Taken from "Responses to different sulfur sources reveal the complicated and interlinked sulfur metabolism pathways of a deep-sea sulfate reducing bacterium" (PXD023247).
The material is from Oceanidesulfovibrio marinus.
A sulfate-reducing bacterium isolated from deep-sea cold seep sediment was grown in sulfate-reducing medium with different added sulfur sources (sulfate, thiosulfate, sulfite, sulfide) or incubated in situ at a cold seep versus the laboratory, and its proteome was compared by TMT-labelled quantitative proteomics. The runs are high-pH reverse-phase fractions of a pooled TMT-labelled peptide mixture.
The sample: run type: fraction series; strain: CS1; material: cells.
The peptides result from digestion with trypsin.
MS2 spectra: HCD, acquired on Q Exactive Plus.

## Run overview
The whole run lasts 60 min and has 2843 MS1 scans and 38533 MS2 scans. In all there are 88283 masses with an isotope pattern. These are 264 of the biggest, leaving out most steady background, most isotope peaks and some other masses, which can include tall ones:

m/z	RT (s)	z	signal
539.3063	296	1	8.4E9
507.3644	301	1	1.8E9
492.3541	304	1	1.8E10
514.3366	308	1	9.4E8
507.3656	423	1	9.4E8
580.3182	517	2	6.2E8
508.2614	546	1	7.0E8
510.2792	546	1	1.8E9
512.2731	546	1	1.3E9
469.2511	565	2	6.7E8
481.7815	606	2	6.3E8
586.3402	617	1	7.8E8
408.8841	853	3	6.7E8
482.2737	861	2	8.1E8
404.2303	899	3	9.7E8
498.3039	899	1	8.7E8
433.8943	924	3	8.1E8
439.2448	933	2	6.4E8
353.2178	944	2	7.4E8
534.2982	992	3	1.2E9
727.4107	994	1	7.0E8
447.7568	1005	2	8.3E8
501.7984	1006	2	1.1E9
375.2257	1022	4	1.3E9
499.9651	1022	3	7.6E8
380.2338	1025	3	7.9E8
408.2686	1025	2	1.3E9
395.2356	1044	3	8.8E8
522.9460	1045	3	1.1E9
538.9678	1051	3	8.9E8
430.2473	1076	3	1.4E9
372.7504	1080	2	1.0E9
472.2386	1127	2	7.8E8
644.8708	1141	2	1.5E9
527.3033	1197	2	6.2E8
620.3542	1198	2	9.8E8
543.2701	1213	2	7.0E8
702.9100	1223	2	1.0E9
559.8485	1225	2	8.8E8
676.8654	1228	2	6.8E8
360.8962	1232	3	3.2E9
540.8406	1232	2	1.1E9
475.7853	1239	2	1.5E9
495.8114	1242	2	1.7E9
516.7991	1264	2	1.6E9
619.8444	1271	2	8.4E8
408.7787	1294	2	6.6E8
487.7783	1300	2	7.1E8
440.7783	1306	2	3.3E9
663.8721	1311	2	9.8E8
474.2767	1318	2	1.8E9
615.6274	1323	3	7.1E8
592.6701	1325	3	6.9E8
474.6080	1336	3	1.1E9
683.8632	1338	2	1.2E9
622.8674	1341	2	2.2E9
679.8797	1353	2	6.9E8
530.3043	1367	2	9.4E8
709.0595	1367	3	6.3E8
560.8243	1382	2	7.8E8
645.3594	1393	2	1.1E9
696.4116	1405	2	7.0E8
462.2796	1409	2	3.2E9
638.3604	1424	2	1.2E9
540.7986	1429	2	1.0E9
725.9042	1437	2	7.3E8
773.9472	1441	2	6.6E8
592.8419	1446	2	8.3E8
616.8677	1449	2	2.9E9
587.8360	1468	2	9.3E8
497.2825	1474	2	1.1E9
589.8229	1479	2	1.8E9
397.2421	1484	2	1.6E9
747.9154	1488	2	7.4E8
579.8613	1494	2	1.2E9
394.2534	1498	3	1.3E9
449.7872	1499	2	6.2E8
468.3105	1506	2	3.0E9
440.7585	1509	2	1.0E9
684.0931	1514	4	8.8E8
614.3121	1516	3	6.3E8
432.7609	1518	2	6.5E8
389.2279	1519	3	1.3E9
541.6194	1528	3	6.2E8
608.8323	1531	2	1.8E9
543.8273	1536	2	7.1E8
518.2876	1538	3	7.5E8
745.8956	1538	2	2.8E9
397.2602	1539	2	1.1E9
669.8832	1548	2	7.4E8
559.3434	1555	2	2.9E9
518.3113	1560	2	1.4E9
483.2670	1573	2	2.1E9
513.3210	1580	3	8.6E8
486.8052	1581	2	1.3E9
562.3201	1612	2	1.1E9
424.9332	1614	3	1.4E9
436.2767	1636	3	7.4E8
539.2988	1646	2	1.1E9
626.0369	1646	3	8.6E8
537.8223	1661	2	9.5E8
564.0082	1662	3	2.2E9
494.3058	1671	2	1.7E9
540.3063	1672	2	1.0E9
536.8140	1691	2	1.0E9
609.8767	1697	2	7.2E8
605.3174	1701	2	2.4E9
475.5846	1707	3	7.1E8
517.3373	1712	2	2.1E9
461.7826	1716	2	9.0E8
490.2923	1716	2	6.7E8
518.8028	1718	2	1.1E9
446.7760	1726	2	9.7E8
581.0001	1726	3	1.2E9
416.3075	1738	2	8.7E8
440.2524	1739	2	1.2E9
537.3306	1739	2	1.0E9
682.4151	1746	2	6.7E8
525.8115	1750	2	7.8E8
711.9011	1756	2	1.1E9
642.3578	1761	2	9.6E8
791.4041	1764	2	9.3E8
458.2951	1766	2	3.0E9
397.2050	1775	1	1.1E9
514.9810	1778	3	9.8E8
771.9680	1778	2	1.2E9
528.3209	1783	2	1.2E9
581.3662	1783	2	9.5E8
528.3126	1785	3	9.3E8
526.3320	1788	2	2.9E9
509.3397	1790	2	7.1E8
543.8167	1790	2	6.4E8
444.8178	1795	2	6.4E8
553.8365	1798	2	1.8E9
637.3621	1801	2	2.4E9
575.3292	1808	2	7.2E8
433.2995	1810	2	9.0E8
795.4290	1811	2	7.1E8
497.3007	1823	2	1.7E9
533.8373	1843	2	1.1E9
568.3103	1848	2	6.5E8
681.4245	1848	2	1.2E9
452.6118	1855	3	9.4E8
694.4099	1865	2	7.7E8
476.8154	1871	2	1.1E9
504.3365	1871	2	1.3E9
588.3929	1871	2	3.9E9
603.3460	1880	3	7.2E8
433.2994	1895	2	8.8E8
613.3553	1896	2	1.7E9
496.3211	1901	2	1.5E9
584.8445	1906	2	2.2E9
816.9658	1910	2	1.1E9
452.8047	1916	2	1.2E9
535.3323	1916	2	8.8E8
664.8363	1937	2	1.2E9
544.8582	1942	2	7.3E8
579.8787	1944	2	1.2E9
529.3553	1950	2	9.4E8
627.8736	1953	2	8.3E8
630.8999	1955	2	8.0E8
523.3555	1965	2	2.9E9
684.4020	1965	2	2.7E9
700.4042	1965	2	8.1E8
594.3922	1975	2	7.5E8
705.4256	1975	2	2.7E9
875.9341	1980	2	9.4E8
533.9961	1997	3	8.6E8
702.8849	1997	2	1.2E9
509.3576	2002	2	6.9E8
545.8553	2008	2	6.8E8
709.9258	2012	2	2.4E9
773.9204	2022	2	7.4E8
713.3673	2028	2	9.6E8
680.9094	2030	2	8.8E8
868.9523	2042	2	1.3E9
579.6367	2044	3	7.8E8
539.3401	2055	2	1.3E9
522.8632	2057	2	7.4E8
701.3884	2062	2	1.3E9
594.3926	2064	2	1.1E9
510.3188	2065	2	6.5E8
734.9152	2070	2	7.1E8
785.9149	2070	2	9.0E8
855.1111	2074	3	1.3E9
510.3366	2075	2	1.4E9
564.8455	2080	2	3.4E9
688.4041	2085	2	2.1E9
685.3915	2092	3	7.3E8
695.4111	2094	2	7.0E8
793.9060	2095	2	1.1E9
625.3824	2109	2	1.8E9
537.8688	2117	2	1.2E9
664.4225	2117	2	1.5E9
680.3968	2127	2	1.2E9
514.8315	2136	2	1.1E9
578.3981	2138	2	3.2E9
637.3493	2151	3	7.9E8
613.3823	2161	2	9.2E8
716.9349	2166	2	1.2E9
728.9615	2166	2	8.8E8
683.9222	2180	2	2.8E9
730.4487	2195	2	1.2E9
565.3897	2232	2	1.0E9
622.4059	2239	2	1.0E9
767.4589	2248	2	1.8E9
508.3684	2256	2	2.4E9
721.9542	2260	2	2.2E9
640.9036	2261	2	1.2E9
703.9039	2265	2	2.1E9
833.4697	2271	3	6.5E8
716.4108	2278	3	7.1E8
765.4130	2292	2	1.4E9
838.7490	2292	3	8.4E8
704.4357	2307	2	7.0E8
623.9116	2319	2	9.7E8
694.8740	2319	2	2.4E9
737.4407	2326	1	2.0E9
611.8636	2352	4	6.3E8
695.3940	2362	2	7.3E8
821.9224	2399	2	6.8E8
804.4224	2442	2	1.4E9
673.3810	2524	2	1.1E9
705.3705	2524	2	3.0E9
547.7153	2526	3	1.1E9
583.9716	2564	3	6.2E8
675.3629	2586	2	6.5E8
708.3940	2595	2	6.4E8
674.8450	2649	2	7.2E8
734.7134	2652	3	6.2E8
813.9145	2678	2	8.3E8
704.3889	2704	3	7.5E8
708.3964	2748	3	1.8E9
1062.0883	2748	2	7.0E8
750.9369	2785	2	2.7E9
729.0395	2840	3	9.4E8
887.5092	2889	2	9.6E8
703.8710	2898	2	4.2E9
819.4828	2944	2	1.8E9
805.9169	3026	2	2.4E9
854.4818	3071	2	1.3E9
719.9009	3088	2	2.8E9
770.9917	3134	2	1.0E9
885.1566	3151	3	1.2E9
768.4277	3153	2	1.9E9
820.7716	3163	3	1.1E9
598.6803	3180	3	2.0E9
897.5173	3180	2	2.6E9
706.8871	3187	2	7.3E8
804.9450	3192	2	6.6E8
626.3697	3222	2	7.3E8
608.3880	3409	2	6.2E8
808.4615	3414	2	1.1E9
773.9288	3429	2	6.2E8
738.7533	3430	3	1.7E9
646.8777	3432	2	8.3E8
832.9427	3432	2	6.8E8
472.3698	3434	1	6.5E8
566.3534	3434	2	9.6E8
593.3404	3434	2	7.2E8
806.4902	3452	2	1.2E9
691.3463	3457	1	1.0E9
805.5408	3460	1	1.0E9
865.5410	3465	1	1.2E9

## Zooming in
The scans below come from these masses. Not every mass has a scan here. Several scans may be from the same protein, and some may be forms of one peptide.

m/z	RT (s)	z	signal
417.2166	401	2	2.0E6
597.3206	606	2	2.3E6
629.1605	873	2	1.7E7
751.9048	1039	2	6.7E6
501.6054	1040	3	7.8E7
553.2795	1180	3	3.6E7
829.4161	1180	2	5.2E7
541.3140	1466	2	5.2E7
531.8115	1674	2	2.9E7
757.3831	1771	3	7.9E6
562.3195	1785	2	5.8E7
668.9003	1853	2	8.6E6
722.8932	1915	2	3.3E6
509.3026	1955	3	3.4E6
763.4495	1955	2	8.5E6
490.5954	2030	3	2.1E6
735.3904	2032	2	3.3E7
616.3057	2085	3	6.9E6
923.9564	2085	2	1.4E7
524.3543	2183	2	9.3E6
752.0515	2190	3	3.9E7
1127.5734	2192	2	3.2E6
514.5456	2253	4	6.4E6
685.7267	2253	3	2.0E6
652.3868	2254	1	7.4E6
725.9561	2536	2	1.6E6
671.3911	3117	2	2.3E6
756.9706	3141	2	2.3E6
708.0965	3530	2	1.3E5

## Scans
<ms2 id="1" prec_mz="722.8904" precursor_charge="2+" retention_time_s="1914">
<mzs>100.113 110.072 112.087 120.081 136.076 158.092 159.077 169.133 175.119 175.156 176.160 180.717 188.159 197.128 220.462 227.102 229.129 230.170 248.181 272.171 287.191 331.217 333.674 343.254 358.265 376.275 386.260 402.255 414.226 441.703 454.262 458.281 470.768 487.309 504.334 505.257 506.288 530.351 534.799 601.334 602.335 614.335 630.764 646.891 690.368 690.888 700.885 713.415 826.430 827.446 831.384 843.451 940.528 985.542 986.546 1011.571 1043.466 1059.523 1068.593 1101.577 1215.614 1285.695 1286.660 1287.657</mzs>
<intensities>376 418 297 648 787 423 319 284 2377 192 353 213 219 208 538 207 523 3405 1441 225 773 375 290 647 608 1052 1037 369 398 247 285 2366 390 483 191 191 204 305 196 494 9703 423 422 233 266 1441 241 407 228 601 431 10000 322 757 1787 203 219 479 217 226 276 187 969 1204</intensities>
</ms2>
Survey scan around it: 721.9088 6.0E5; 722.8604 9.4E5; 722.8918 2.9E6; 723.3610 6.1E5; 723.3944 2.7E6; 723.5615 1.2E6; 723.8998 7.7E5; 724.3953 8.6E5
Top hit: (tmt)-GVTDPGALAGMAR
P(correct): 0.99
From: VWA domain-containing protein (E8L03_17810, A0ABX6NJ75)
Ion assignments:
ion	m/z
Imm-R-17	112.087
y1-17	158.092
y1	175.119
y2-17	229.129
intact tag	230.170
b1	287.191
a2	358.265
b2	386.260
b3	487.309
y5	505.257
b4	602.335
y9-17	826.430
b7	827.446
y9	843.451
b8	940.528
b9	1011.571
y11	1059.523
b10	1068.593

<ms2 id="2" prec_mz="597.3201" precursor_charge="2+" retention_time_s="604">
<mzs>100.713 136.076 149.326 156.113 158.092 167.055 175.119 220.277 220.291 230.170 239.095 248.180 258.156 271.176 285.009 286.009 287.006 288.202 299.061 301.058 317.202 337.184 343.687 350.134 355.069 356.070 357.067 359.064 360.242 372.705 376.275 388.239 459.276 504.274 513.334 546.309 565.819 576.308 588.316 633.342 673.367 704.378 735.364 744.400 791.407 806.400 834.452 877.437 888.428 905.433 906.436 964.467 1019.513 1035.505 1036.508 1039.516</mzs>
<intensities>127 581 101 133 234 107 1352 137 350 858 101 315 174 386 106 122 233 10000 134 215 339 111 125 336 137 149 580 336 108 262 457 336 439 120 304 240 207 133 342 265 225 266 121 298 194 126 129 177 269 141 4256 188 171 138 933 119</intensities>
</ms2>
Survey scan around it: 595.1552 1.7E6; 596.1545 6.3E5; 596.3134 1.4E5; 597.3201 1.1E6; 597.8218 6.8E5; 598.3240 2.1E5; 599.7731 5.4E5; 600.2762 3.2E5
Top hit: (tmt)-SAASSASDIR
P(correct): 0.99
From: Negative regulator of flagellin synthesis (flgM, A0ABX6NJ50)
Ion assignments:
ion	m/z
y1-17	158.092
y1	175.119
intact tag	230.170
y2-17	271.176
y2	288.202
b1	317.202
a2	360.242
b2	388.239
b3	459.276
b4	546.309
precursor-18^2+	588.316
b5	633.342
b6	704.378
y7	735.364
b7	791.407
y8	806.400
y9	877.437
b8-18	888.428
b8	906.436
b9	1019.513

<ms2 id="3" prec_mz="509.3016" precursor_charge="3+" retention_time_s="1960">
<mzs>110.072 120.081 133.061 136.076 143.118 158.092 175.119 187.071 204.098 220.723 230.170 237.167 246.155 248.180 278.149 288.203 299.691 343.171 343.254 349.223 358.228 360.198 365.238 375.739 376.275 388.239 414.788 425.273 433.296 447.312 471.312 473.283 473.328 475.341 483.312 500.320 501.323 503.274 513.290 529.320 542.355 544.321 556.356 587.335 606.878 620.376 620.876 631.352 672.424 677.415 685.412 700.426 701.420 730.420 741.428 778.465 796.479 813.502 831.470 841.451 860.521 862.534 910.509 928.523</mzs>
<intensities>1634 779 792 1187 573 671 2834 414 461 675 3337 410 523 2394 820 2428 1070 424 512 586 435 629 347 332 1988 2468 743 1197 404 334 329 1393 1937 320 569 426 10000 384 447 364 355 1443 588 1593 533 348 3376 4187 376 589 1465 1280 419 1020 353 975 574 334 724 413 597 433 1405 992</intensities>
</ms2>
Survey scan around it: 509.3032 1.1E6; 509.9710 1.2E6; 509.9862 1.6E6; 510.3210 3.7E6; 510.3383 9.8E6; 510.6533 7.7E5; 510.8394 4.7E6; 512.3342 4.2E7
Top hit: (tmt)-ASLPPTVSAINAR
P(correct): 0.99
From: histidine kinase (DQK91_03305, A0A6P1ZMQ7)
Ion assignments:
ion	m/z
y1-17	158.092
y1	175.119
intact tag	230.170
y2	246.155
y3-17	343.171
y3	360.198
b2	388.239
y4	473.283
a3	473.328
b3-18	483.312
b3	501.323
y10^2+	513.290
y5	544.321
y6	631.352
b5-18	677.415
y7	730.420
b6-18	778.465
b6	796.479
y8	831.470
y9-18	910.509
y9	928.523

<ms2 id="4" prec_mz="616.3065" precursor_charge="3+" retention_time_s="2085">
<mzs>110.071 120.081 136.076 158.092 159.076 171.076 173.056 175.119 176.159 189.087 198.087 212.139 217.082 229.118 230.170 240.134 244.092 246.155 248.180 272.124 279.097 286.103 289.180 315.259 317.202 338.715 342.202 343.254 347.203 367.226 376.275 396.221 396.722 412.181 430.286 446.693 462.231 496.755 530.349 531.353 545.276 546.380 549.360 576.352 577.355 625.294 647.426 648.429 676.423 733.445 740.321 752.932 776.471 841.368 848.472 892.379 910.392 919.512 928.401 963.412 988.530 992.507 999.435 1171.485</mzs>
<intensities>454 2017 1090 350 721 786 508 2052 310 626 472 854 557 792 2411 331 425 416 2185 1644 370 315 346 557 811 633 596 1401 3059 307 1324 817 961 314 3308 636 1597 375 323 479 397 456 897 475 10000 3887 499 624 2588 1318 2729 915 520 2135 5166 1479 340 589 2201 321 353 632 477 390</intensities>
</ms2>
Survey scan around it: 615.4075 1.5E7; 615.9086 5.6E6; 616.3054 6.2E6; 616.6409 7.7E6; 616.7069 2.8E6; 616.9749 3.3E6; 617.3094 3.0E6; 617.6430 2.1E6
Top hit: (tmt)-SLFVGDASTDYDTAR
P(correct): 0.99
From: phosphoglycolate phosphatase (E8L03_08995, A0ABX6NH21)
Ion assignments:
ion	m/z
Imm-F	120.081
Imm-Y	136.076
y1-17	158.092
int(AS)	159.076
int(ST-18)	171.076
int(GD)	173.056
y1	175.119
int(ST)	189.087
int(TD)	217.082
intact tag	230.170
int(GDA)	244.092
y2	246.155
int(VGD)	272.124
int(DY)	279.097
b1	317.202
y3	347.203
y7-18^2+	412.181
b2	430.286
y4	462.231
a3	549.360
b3	577.355
y5	625.294
a4	648.429
b4	676.423
b5	733.445
y6	740.321
y7	841.368
b6	848.472
y8-18	910.392
b7	919.512
y8	928.401
b8-18	988.530
y9	999.435
y11	1171.485

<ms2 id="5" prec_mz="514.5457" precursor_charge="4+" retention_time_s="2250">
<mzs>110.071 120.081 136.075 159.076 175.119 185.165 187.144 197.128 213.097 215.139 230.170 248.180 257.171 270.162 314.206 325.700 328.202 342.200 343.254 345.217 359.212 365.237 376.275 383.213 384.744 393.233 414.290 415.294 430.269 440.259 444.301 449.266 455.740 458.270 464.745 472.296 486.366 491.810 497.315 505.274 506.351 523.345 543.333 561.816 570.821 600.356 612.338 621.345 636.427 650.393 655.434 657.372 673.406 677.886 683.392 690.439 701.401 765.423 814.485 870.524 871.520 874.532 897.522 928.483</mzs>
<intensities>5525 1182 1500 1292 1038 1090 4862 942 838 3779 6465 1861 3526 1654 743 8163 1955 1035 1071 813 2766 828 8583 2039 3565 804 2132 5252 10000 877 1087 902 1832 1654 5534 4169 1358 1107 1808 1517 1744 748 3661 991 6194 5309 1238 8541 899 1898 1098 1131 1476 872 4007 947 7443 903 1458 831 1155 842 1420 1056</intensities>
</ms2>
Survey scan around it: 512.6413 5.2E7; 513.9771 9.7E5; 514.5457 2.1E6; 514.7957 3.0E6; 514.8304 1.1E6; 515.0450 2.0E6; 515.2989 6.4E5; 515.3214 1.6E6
Top hit: (tmt)-EIAGTLTLVYDHHK(tmt)
P(correct): 0.99
From: Putative nickel-responsive regulator (nikR, A0A6P1ZKT1)
Ion assignments:
ion	m/z
Imm-H	110.071
Imm-Y	136.075
int(GT)	159.076
int(TL-28)	187.144
int(TL-18)	197.128
int(TL)	215.139
intact tag	230.170
y2^2+	257.171
int(TLV)	314.206
y3^2+	325.700
b1	359.212
y1	376.275
y4^2+	383.213
a2	444.301
y5-18^2+	455.740
y5^2+	464.745
b2	472.296
y6-18^2+	505.274
b3	543.333
y7-18^2+	561.816
y7^2+	570.821
b4	600.356
y8-18^2+	612.338
y8^2+	621.345
y3	650.393
a5	673.406
y9^2+	677.886
b5-18	683.392
b5	701.401
y4	765.423
b6	814.485
b7-18	897.522
y5	928.483

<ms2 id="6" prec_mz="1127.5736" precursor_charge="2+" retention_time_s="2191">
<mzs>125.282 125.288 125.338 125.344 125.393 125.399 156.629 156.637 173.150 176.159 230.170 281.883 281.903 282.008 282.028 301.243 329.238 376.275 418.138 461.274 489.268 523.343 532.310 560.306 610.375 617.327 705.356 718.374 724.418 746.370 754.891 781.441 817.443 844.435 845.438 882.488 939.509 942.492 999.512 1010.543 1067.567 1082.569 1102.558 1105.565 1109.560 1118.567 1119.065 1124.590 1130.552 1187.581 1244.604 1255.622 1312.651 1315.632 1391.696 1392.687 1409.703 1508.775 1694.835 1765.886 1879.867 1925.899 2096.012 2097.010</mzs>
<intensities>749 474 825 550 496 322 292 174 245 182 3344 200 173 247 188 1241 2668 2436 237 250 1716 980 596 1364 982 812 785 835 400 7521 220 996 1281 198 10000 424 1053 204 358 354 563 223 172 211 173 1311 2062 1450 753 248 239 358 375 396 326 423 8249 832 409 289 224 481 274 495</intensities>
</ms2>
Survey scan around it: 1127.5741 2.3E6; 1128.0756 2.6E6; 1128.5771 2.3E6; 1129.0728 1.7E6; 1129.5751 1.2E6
Top hit: (tmt)-VC(cam)AGEVPGMGGAGTGNSFK(tmt)
P(correct): 0.99
From: Alpha-hydroxy-acid oxidizing protein (DQK91_10470, A0A6P1ZJ81)
Ion assignments:
ion	m/z
intact tag	230.170
a1	301.243
b1	329.238
y1	376.275
int(C(cam)AGE)	418.138
a2	461.274
b2	489.268
y2	523.343
a3	532.310
b3	560.306
y3	610.375
b4	617.327
y13^2+	705.356
a5	718.374
y4	724.418
b5	746.370
y14^2+	754.891
y5	781.441
a6	817.443
b6	845.438
y6	882.488
y7	939.509
b7	942.492
b8	999.512
y8	1010.543
y9	1067.567
a9	1102.558
precursor-18^2+	1118.567
precursor-17^2+	1119.065
y10	1124.590
b9	1130.552
b10	1187.581
b11	1244.604
y11	1255.622
y12	1312.651
b12	1315.632
y13-18	1391.696
y13-17	1392.687
y13	1409.703
y14	1508.775
y16	1694.835
y17	1765.886
y18	1925.899

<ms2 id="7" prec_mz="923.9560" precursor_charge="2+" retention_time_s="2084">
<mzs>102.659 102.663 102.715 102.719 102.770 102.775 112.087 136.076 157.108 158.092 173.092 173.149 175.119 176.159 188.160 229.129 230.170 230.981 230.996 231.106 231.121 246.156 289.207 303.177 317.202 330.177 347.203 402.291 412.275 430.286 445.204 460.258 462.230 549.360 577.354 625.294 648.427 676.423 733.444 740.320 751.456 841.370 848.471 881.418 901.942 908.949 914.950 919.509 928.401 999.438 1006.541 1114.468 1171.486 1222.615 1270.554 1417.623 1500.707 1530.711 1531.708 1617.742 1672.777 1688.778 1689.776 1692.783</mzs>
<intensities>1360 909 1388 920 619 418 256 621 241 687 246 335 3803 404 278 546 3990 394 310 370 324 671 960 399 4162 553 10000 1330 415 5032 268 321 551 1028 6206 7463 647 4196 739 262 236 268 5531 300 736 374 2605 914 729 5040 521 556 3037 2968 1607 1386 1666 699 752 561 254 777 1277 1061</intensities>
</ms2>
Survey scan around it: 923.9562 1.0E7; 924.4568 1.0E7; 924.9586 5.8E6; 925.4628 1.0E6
The same neutral mass as scan 4, in a different charge state and at about the same time. Recurring here: that scan's y3, y4, y5, y6, y7, y8, y9 and y11.
Top hit: (tmt)-SLFVGDASTDYDTAR
P(correct): 0.99
From: phosphoglycolate phosphatase (E8L03_08995, A0ABX6NH21)
Ion assignments:
ion	m/z
Imm-R-17	112.087
Imm-Y	136.076
y1-18	157.108
y1-17	158.092
int(TA)	173.092
y1	175.119
y2-17	229.129
intact tag	230.170
y2	246.156
a1	289.207
b1	317.202
y3-17	330.177
y3	347.203
a2	402.291
b2-18	412.275
b2	430.286
y4-17	445.204
y4	462.230
a3	549.360
b3	577.354
y5	625.294
a4	648.427
b4	676.423
b5	733.444
y6	740.320
y7	841.370
b6	848.471
precursor-18^2+	914.950
b7	919.509
y8	928.401
y9	999.438
b8	1006.541
y10	1114.468
y11	1171.486
b10	1222.615
y12	1270.554
y13	1417.623
b12	1500.707
y14	1530.711
y14 M+1	1531.708
b14	1672.777

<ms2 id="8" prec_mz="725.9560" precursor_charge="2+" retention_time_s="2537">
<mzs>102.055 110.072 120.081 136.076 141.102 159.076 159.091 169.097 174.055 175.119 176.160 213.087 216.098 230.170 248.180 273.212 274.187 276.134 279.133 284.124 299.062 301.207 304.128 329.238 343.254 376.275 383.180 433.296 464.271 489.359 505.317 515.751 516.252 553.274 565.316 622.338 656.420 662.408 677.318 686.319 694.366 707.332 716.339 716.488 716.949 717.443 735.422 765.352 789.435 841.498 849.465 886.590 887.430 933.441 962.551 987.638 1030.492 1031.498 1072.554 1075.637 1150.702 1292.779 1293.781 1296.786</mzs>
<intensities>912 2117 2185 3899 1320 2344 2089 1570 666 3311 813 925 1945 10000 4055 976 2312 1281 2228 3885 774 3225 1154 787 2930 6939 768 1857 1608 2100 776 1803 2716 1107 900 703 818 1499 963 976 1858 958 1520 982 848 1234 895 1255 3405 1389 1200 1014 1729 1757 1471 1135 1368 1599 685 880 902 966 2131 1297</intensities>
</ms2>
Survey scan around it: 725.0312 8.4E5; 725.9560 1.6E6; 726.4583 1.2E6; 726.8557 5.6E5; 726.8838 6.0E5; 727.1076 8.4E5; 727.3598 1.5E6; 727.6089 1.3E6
Top hit: (tmt)-AYTGLNIIK(tmt)
P(correct): 0.99
From: Uncharacterized protein (DQK91_06345, A0A6P1ZM60)
Ion assignments:
ion	m/z
Imm-Y	136.076
intact tag	230.170
a1	273.212
b1	301.207
y1	376.275
b2	464.271
y2	489.359
b3	565.316
b4	622.338
y4	716.488
precursor-18^2+	716.949
precursor-17^2+	717.443
b5	735.422
b6	849.465
y6	886.590
b7	962.551
y7	987.638
b8	1075.637
y8	1150.702

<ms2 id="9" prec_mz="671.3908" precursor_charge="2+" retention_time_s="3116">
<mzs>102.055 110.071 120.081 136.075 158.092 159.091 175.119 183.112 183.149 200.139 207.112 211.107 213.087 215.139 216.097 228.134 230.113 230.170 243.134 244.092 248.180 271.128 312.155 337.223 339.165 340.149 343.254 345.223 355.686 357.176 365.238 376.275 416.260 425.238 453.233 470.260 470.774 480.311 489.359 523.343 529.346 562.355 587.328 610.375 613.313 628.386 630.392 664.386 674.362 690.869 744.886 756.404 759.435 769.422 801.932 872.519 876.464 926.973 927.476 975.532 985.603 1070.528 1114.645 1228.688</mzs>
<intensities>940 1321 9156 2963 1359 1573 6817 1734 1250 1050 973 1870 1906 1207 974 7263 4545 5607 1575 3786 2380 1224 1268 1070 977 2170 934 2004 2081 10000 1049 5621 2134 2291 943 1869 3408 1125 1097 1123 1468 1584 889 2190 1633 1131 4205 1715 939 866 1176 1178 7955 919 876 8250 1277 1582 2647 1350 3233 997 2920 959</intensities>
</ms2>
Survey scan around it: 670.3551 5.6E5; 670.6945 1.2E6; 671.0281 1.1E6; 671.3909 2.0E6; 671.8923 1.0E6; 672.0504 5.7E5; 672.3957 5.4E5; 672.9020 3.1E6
Top hit: INELLETLAGLR
P(correct): 0.99
From: Cell division protein ZapB (zapB, A0A6P1ZKW4)
Ion assignments:
ion	m/z
Imm-E	102.055
y1-17	158.092
y1	175.119
a2	200.139
b2-17	211.107
int(TL)	215.139
int(NE-28)	216.097
b2	228.134
int(EL)	243.134
int(NE)	244.092
b3-18	339.165
b3-17	340.149
y3	345.223
b3	357.176
y4	416.260
b4-17	453.233
b4	470.260
y5	529.346
y6	630.392
y7	759.435
y8	872.519
y9	985.603
y10	1114.645
y11	1228.688

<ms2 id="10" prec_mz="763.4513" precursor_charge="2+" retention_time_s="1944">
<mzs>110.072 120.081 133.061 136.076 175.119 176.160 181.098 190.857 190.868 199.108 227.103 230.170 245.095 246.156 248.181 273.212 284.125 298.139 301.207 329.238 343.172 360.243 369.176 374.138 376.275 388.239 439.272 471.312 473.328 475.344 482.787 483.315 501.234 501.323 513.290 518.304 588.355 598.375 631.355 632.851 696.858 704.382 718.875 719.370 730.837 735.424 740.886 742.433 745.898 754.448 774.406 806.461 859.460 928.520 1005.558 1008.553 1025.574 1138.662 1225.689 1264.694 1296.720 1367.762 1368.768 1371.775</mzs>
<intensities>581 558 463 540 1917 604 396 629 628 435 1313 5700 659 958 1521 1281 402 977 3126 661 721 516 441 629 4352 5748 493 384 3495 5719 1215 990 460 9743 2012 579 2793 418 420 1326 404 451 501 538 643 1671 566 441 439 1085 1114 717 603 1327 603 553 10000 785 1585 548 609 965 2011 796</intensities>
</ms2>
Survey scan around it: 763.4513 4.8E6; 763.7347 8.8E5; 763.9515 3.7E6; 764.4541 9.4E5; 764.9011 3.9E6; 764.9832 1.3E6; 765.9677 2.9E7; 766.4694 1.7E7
The same neutral mass as scan 3, in a different charge state and at about the same time. The peaks in common include that scan's b2, b3, y1, y2, y6, y9 and y10^2+.
Top hit: (tmt)-ASLPPTVSAINAR
P(correct): 0.99
From: histidine kinase (DQK91_03305, A0A6P1ZMQ7)
Ion assignments:
ion	m/z
y1	175.119
int(PT-18)	181.098
int(PT)	199.108
intact tag	230.170
y2	246.156
a1	273.212
b1	301.207
y3-17	343.172
a2	360.243
b2	388.239
a3	473.328
b3-18	483.315
b3	501.323
y10^2+	513.290
b4	598.375
y6	631.355
precursor-18^2+	754.448
y9	928.520
y10-17	1008.553
y10	1025.574
y11	1138.662
y12	1225.689

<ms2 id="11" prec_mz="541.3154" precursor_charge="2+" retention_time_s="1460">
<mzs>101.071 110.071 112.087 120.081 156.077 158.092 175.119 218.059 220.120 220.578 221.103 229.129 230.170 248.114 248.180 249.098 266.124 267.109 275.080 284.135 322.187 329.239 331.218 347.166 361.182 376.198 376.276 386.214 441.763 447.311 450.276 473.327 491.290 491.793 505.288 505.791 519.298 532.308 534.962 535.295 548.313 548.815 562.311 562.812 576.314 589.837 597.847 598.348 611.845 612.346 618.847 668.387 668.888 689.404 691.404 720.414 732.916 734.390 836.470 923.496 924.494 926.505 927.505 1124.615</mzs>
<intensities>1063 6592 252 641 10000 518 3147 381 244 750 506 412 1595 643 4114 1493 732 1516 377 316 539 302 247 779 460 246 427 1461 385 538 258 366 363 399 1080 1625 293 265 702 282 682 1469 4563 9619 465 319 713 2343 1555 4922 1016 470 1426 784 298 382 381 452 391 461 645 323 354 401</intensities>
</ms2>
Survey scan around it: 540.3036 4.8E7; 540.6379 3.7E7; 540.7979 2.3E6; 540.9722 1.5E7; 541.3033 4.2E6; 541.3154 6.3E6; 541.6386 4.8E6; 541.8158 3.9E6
Top hit: (tmt)-TSSALFAR
P(correct): 0.90
From: Uncharacterized protein (DQK91_06345, A0A6P1ZM60)
Ion assignments:
ion	m/z
Imm-R-17	112.087
Imm-F	120.081
y1-17	158.092
y1	175.119
y2-17	229.129
intact tag	230.170
b1	331.218
y3-17	376.198
b3	505.288
precursor-18^2+	532.308
b4	576.314
b5	689.404
y7-17	734.390
b6	836.470

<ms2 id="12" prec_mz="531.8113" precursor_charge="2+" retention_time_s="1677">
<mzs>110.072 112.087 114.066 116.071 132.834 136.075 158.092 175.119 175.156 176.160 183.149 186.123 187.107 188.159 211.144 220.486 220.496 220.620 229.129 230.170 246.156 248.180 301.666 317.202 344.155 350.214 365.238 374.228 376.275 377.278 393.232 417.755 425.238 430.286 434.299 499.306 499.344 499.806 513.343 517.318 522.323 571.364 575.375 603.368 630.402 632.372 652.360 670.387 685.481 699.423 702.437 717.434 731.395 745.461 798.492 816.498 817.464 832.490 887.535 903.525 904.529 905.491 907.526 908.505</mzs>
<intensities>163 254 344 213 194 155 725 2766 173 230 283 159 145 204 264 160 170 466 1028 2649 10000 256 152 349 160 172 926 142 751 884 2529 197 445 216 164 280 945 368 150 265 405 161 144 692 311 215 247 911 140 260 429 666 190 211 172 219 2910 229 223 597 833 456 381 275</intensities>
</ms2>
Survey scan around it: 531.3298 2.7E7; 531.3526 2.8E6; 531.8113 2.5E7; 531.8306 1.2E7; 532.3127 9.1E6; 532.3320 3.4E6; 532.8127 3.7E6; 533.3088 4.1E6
Top hit: (tmt)-YPLVDAR
P(correct): 0.65
From: Uncharacterized protein (DQK91_06345, A0A6P1ZM60), if the peptide is right
Ion assignments:
ion	m/z
Imm-R-17	112.087
Imm-Y	136.075
y1-17	158.092
y1	175.119
int(PL-28)	183.149
int(PL)	211.144
y2-17	229.129
intact tag	230.170
y2	246.156
y3-17	344.155
a1	365.238
b1	393.232
int(PLVD)	425.238
a3	575.375
b3	603.368
y6	670.387
b4	702.437
b5	817.464

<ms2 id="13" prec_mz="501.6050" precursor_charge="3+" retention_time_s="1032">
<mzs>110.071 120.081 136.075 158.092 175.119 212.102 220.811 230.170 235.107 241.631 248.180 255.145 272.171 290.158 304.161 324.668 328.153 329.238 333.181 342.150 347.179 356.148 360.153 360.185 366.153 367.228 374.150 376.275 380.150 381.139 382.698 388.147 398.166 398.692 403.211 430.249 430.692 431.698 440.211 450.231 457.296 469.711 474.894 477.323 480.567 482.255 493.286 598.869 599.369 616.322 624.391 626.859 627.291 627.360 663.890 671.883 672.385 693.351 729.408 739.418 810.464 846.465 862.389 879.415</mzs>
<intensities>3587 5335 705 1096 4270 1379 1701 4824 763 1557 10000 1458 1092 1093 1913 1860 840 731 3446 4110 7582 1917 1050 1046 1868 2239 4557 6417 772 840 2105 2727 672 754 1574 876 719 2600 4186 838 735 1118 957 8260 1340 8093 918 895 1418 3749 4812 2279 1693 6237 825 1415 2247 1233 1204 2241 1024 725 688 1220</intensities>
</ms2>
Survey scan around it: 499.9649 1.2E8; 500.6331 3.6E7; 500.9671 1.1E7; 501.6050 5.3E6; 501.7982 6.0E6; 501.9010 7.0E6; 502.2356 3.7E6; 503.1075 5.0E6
Top hit: (tmt)-HDPNADFTK(tmt)
P(correct): 0.99
From: Uncharacterized protein (E8L03_02355, A0ABX6NE17)
Ion assignments:
ion	m/z
Imm-H	110.071
Imm-F	120.081
int(PN)	212.102
intact tag	230.170
b2^2+	241.631
b3^2+	290.158
b4^2+	347.179
b1	367.228
y1	376.275
b5^2+	382.698
int(DPNA)	398.166
b6-17^2+	431.698
b6^2+	440.211
y2	477.323
b2	482.255
y3	624.391
b4	693.351
y4	739.418
b6-17	862.389
b6	879.415

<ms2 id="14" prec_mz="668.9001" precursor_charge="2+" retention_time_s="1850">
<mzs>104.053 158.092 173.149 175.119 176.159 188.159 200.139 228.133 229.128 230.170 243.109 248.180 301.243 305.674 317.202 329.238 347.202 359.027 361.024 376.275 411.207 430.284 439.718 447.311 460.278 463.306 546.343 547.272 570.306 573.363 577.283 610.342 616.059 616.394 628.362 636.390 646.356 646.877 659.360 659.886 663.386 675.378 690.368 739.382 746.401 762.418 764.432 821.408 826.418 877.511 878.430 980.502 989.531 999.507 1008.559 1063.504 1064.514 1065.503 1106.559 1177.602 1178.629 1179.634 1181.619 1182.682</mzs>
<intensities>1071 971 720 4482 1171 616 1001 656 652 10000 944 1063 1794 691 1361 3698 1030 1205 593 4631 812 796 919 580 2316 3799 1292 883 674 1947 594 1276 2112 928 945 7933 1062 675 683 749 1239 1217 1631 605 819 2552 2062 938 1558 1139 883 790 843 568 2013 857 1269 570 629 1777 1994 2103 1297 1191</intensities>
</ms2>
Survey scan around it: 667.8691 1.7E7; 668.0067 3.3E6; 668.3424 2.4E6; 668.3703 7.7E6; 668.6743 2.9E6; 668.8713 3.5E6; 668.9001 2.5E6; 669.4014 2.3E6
Top hit: (tmt)-VMLTGTEK(tmt)
P(correct): 0.99
From: NAD(P)-dependent oxidoreductase (E8L03_08990, A0ABX6NKT1)
Ion assignments:
ion	m/z
Imm-M	104.053
intact tag	230.170
a1	301.243
b1	329.238
y1	376.275
b2	460.278
b3	573.363
y4-17	646.356
precursor-18^2+	659.886
y4	663.386
y5	764.432
y6	877.511
y7	1008.559

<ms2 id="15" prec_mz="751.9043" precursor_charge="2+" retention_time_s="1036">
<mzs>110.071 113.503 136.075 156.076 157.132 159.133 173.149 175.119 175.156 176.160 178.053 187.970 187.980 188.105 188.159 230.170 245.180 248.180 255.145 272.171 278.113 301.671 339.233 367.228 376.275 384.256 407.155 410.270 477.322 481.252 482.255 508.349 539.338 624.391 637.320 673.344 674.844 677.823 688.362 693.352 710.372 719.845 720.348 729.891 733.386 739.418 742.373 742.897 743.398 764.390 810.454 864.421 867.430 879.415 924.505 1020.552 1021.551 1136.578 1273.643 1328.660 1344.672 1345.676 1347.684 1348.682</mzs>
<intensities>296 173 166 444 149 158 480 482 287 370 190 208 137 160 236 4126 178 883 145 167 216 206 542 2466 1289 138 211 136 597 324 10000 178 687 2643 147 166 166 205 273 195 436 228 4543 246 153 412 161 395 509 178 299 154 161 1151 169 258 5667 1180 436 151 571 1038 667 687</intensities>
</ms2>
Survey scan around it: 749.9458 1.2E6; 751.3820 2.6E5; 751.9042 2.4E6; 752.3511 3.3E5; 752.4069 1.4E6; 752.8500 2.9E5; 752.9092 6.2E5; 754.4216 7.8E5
Same neutral mass as scan 13, in a different charge state and at about the same time. The peaks in common include scan 13's b1, b2, b4, b6, y1, y2, y3 and y4.
Top hit: (tmt)-HDPNADFTK(tmt)
P(correct): 0.99
From: Uncharacterized protein (E8L03_02355, A0ABX6NE17)
Ion assignments:
ion	m/z
Imm-H	110.071
intact tag	230.170
a1	339.233
b1	367.228
y1	376.275
y2	477.322
b2	482.255
y3	624.391
b4	693.352
y4	739.418
precursor-18^2+	742.897
precursor-18^2+ M+1	743.398
b5	764.390
y5	810.454
b6	879.415
y6	924.505
y7	1021.551
y8	1136.578

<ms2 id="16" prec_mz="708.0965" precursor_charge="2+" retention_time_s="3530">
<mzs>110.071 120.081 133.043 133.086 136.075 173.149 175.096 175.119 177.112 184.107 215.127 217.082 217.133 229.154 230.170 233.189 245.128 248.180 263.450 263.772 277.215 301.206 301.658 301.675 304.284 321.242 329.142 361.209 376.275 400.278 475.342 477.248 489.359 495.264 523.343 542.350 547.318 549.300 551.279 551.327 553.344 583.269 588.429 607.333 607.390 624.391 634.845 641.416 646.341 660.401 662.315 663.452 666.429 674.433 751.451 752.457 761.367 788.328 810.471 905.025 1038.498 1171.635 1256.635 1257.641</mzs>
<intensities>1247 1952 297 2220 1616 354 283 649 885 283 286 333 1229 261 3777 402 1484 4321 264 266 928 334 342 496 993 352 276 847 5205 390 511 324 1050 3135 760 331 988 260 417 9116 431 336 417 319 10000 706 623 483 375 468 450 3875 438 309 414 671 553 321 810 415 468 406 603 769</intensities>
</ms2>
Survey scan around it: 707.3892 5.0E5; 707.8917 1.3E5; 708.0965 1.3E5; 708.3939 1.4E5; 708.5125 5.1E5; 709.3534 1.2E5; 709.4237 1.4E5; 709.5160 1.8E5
Top hit: none found

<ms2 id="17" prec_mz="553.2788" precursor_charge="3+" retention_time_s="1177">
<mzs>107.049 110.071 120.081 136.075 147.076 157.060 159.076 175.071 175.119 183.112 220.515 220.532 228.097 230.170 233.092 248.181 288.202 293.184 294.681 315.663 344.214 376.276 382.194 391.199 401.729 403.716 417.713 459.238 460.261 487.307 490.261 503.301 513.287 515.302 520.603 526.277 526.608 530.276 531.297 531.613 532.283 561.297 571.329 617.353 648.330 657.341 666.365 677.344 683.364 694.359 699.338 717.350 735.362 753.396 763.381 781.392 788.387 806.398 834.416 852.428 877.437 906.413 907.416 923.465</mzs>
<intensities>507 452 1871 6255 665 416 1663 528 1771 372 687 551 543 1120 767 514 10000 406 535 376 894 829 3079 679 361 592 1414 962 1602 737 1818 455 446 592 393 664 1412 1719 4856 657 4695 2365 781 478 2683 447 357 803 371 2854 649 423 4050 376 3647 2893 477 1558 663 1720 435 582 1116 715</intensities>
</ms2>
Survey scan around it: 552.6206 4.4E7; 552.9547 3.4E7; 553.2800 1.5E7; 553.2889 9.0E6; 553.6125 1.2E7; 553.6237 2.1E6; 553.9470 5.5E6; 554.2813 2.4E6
Relative to scan 2, this peptide measures about 464.19 Da heavier. Shared peaks include scan 2's y1, y2, y7, y8 and y9. Moved by the same mass: scan 2's b1 to 781.392 (b5 here), b2 to 852.428 (b6 here), b3 to 923.465 (b7 here).
Top hit: (tmt)-TEAYSAASSASDIR
P(correct): 0.99
From: Negative regulator of flagellin synthesis (flgM, A0ABX6NJ50)
Ion assignments:
ion	m/z
Imm-Y	136.075
int(SS-28)	147.076
int(SS-18)	157.060
int(SA)	159.076
int(SS)	175.071
y1	175.119
intact tag	230.170
y2	288.202
y6-18^2+	315.663
b2	460.261
y4	490.261
a3	503.301
b3-18	513.287
b3	531.297
y5	561.297
y6	648.330
a4	666.365
b4	694.359
y7-18	717.350
y7	735.362
a5	753.396
b5-18	763.381
b5	781.392
y8-18	788.387
y8	806.398
b6-18	834.416
b6	852.428
y9	877.437
b7	923.465

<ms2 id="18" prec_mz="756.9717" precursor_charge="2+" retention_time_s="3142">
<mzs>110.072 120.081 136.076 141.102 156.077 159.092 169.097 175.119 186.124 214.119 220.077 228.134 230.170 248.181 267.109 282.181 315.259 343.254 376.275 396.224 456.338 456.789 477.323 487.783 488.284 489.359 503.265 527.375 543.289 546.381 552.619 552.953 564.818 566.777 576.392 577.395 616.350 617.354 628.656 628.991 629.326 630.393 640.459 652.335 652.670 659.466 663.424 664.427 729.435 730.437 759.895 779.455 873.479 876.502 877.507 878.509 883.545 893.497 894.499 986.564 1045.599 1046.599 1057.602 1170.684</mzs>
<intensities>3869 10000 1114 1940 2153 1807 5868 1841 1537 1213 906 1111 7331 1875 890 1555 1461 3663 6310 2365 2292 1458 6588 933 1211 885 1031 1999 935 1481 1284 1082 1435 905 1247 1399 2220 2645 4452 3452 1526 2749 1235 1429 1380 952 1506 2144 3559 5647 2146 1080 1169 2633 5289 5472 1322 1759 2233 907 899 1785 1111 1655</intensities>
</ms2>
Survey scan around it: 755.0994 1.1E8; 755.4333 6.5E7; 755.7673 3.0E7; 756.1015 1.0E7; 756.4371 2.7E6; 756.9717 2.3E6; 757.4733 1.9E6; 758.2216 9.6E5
Top hit: (tmt)-LLALGADSVLVGR
P(correct): 0.85
From: Alpha-hydroxy-acid oxidizing protein (DQK91_10470, A0A6P1ZJ81)
Ion assignments:
ion	m/z
y1	175.119
intact tag	230.170
a1	315.259
b1	343.254
b2	456.338
b3	527.375
y6	630.393
b4	640.459
y9	873.479
b7	883.545
y10	986.564
y11	1057.602
y12	1170.684

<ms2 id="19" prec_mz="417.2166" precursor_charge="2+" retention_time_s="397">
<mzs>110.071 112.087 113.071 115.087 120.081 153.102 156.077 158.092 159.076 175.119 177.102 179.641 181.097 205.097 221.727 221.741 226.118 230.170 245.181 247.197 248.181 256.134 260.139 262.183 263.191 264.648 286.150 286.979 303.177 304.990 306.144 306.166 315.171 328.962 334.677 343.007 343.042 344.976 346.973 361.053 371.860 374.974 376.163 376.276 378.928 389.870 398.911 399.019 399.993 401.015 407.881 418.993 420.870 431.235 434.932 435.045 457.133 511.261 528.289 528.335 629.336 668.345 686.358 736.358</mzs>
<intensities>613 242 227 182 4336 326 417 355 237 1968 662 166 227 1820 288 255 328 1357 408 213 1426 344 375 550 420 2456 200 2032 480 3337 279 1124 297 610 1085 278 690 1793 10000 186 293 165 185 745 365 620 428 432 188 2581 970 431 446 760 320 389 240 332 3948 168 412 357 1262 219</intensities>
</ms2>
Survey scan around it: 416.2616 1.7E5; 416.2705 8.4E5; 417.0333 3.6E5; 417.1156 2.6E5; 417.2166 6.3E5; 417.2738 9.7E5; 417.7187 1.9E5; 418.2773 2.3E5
Top hit: no peptide assigned

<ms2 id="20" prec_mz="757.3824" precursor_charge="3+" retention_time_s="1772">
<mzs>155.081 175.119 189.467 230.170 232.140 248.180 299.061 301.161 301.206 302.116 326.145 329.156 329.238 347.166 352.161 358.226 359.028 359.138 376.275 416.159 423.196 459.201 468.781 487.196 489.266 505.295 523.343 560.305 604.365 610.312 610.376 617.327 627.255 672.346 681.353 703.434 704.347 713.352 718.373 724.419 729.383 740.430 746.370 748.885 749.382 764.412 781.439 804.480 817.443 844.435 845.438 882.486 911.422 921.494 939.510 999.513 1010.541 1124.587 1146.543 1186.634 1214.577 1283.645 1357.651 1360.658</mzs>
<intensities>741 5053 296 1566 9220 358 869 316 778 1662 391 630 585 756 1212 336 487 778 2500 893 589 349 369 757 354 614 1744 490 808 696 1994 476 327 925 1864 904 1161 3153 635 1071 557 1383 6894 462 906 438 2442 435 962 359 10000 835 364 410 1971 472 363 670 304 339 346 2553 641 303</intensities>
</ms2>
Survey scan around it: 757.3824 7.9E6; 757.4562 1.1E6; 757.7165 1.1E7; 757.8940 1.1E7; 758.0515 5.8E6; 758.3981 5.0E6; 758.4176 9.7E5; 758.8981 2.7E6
Relative to scan 6, this peptide measures about 15.99 Da heavier. Shared peaks include that scan's y2, y3, y4, y5, y6, y7, y8 and y10. Shifted by that mass, divided by the ion's charge: scan 6's b9 to 1146.543, y13^2+ to 713.352.
Top hit: (tmt)-VC(cam)AGEVPGM(ox)GGAGTGNSFK(tmt)
P(correct): 0.99
From: Alpha-hydroxy-acid oxidizing protein (DQK91_10470, A0A6P1ZJ81)
Ion assignments:
ion	m/z
int(PG)	155.081
intact tag	230.170
int(PGM(ox))	302.116
b1	329.238
int(PGM(ox)G)	359.138
y1	376.275
int(PGM(ox)GG)	416.159
int(PGM(ox)GGA)	487.196
b2	489.266
y2	523.343
b3	560.305
y3	610.376
b4	617.327
y13-64^2+	681.353
y13-18^2+	704.347
y13^2+	713.352
a5	718.373
y4	724.419
b5	746.370
y5-17	764.412
y5	781.439
a6	817.443
b6	845.438
y6	882.486
y7-18	921.494
y7	939.510
b8	999.513
y8	1010.541
y10	1124.587
b9	1146.543

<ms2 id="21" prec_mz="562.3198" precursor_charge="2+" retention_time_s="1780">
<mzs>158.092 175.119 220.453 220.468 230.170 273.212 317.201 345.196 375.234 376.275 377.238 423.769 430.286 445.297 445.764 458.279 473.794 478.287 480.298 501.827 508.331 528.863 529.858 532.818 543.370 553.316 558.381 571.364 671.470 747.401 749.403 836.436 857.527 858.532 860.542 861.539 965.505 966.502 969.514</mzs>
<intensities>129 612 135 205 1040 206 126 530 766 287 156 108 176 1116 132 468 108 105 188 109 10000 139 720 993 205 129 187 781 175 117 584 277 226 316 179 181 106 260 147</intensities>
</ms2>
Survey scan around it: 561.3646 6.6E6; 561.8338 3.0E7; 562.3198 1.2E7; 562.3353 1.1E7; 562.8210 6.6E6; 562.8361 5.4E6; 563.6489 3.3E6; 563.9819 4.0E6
Top hit: (tmt)-FTVGDSIR
P(correct): 0.90
From: Uncharacterized protein (DQK91_06345, A0A6P1ZM60)
Ion assignments:
ion	m/z
y1-17	158.092
y1	175.119
intact tag	230.170
y3	375.234
b1	377.238
b2	478.287
precursor-18^2+	553.316
y7	747.401
b5	749.403
b6	836.436

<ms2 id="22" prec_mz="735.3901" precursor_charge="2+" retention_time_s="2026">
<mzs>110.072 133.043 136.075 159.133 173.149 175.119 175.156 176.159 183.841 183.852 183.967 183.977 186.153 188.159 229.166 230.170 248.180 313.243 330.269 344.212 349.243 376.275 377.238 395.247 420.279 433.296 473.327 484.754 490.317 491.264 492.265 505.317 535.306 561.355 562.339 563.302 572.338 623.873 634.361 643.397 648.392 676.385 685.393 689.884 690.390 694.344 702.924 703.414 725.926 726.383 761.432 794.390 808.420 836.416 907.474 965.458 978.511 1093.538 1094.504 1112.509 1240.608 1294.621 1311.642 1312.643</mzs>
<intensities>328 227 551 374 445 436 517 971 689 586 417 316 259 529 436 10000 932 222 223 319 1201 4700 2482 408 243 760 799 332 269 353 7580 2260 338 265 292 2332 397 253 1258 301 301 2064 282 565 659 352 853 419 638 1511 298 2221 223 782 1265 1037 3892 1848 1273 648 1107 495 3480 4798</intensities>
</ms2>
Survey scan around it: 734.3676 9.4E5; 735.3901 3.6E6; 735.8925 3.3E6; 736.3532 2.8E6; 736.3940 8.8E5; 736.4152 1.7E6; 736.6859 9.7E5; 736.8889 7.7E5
Top hit: (tmt)-FDALC(cam)EEK(tmt)
P(correct): 0.99
From: Putative nickel-responsive regulator (nikR, A0A6P1ZKT1)
Ion assignments:
ion	m/z
Imm-C(cam)	133.043
intact tag	230.170
a1	349.243
y1	376.275
b1	377.238
b2	492.265
y2	505.317
a3	535.306
b3	563.302
y3	634.361
a4	648.392
b4	676.385
precursor-18^2+	726.383
y4	794.390
a5	808.420
b5	836.416
y5	907.474
b6	965.458
y6	978.511
y7	1093.538
b7	1094.504

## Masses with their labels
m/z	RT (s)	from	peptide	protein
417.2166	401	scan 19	unknown	-
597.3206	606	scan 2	(tmt)-SAASSASDIR	flgM
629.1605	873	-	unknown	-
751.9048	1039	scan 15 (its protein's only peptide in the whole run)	(tmt)-HDPNADFTK(tmt)	Uncharacterized protein (A0ABX6NE17) (rests on one peptide)
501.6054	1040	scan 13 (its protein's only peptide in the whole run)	(tmt)-HDPNADFTK(tmt)	Uncharacterized protein (A0ABX6NE17) (rests on one peptide)
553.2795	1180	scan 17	(tmt)-TEAYSAASSASDIR	flgM
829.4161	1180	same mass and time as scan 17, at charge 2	(tmt)-TEAYSAASSASDIR	flgM
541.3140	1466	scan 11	(tmt)-TSSALFAR	Uncharacterized protein (A0A6P1ZM60)
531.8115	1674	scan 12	(tmt)-YPLVDAR (uncertain)	Uncharacterized protein (A0A6P1ZM60), if the peptide is right
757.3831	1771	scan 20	(tmt)-VC(cam)AGEVPGM(ox)GGAGTGNSFK(tmt)	Alpha-hydroxy-acid oxidizing protein (A0A6P1ZJ81)
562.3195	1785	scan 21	(tmt)-FTVGDSIR	Uncharacterized protein (A0A6P1ZM60)
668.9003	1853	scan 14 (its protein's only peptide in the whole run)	(tmt)-VMLTGTEK(tmt)	NAD(P)-dependent oxidoreductase (A0ABX6NKT1) (rests on one peptide)
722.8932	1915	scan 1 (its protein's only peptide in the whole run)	(tmt)-GVTDPGALAGMAR	VWA domain-containing protein (A0ABX6NJ75) (rests on one peptide)
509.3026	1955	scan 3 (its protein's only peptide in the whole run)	(tmt)-ASLPPTVSAINAR	histidine kinase (A0A6P1ZMQ7) (rests on one peptide)
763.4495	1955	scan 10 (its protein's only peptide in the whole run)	(tmt)-ASLPPTVSAINAR	histidine kinase (A0A6P1ZMQ7) (rests on one peptide)
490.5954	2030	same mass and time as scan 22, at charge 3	(tmt)-FDALC(cam)EEK(tmt)	nikR
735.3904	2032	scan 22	(tmt)-FDALC(cam)EEK(tmt)	nikR
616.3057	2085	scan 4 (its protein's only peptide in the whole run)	(tmt)-SLFVGDASTDYDTAR	phosphoglycolate phosphatase (A0ABX6NH21) (rests on one peptide)
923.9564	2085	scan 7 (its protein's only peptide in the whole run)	(tmt)-SLFVGDASTDYDTAR	phosphoglycolate phosphatase (A0ABX6NH21) (rests on one peptide)
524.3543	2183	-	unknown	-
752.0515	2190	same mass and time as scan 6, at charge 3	(tmt)-VC(cam)AGEVPGMGGAGTGNSFK(tmt)	Alpha-hydroxy-acid oxidizing protein (A0A6P1ZJ81)
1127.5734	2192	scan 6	(tmt)-VC(cam)AGEVPGMGGAGTGNSFK(tmt)	Alpha-hydroxy-acid oxidizing protein (A0A6P1ZJ81)
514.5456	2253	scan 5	(tmt)-EIAGTLTLVYDHHK(tmt)	nikR
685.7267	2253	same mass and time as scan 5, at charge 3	(tmt)-EIAGTLTLVYDHHK(tmt)	nikR
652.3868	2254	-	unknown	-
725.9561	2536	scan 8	(tmt)-AYTGLNIIK(tmt)	Uncharacterized protein (A0A6P1ZM60)
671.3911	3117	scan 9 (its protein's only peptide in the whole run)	INELLETLAGLR	zapB (rests on one peptide)
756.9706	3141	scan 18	(tmt)-LLALGADSVLVGR	Alpha-hydroxy-acid oxidizing protein (A0A6P1ZJ81)
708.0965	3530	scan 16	unknown	-

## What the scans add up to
- Scans 2 and 17: 2 peptides of Negative regulator of flagellin synthesis (flgM, A0ABX6NJ50). These scans cover residues 54-67 of its 103 residues.
- Scans 5 and 22: 2 peptides of Putative nickel-responsive regulator (nikR, A0A6P1ZKT1). These scans cover residues 19-26 and 54-67 of its 139 residues.
- Scans 6, 18 and 20: 2 peptides of Alpha-hydroxy-acid oxidizing protein (DQK91_10470, A0A6P1ZJ81). These scans cover residues 28-46 and 279-291 of its 337 residues.
- Scans 8, 11 and 21: 3 peptides of Uncharacterized protein (DQK91_06345, A0A6P1ZM60). These scans cover residues 211-218, 244-251 and 357-365 of its 581 residues. Scan 12 may belong here too.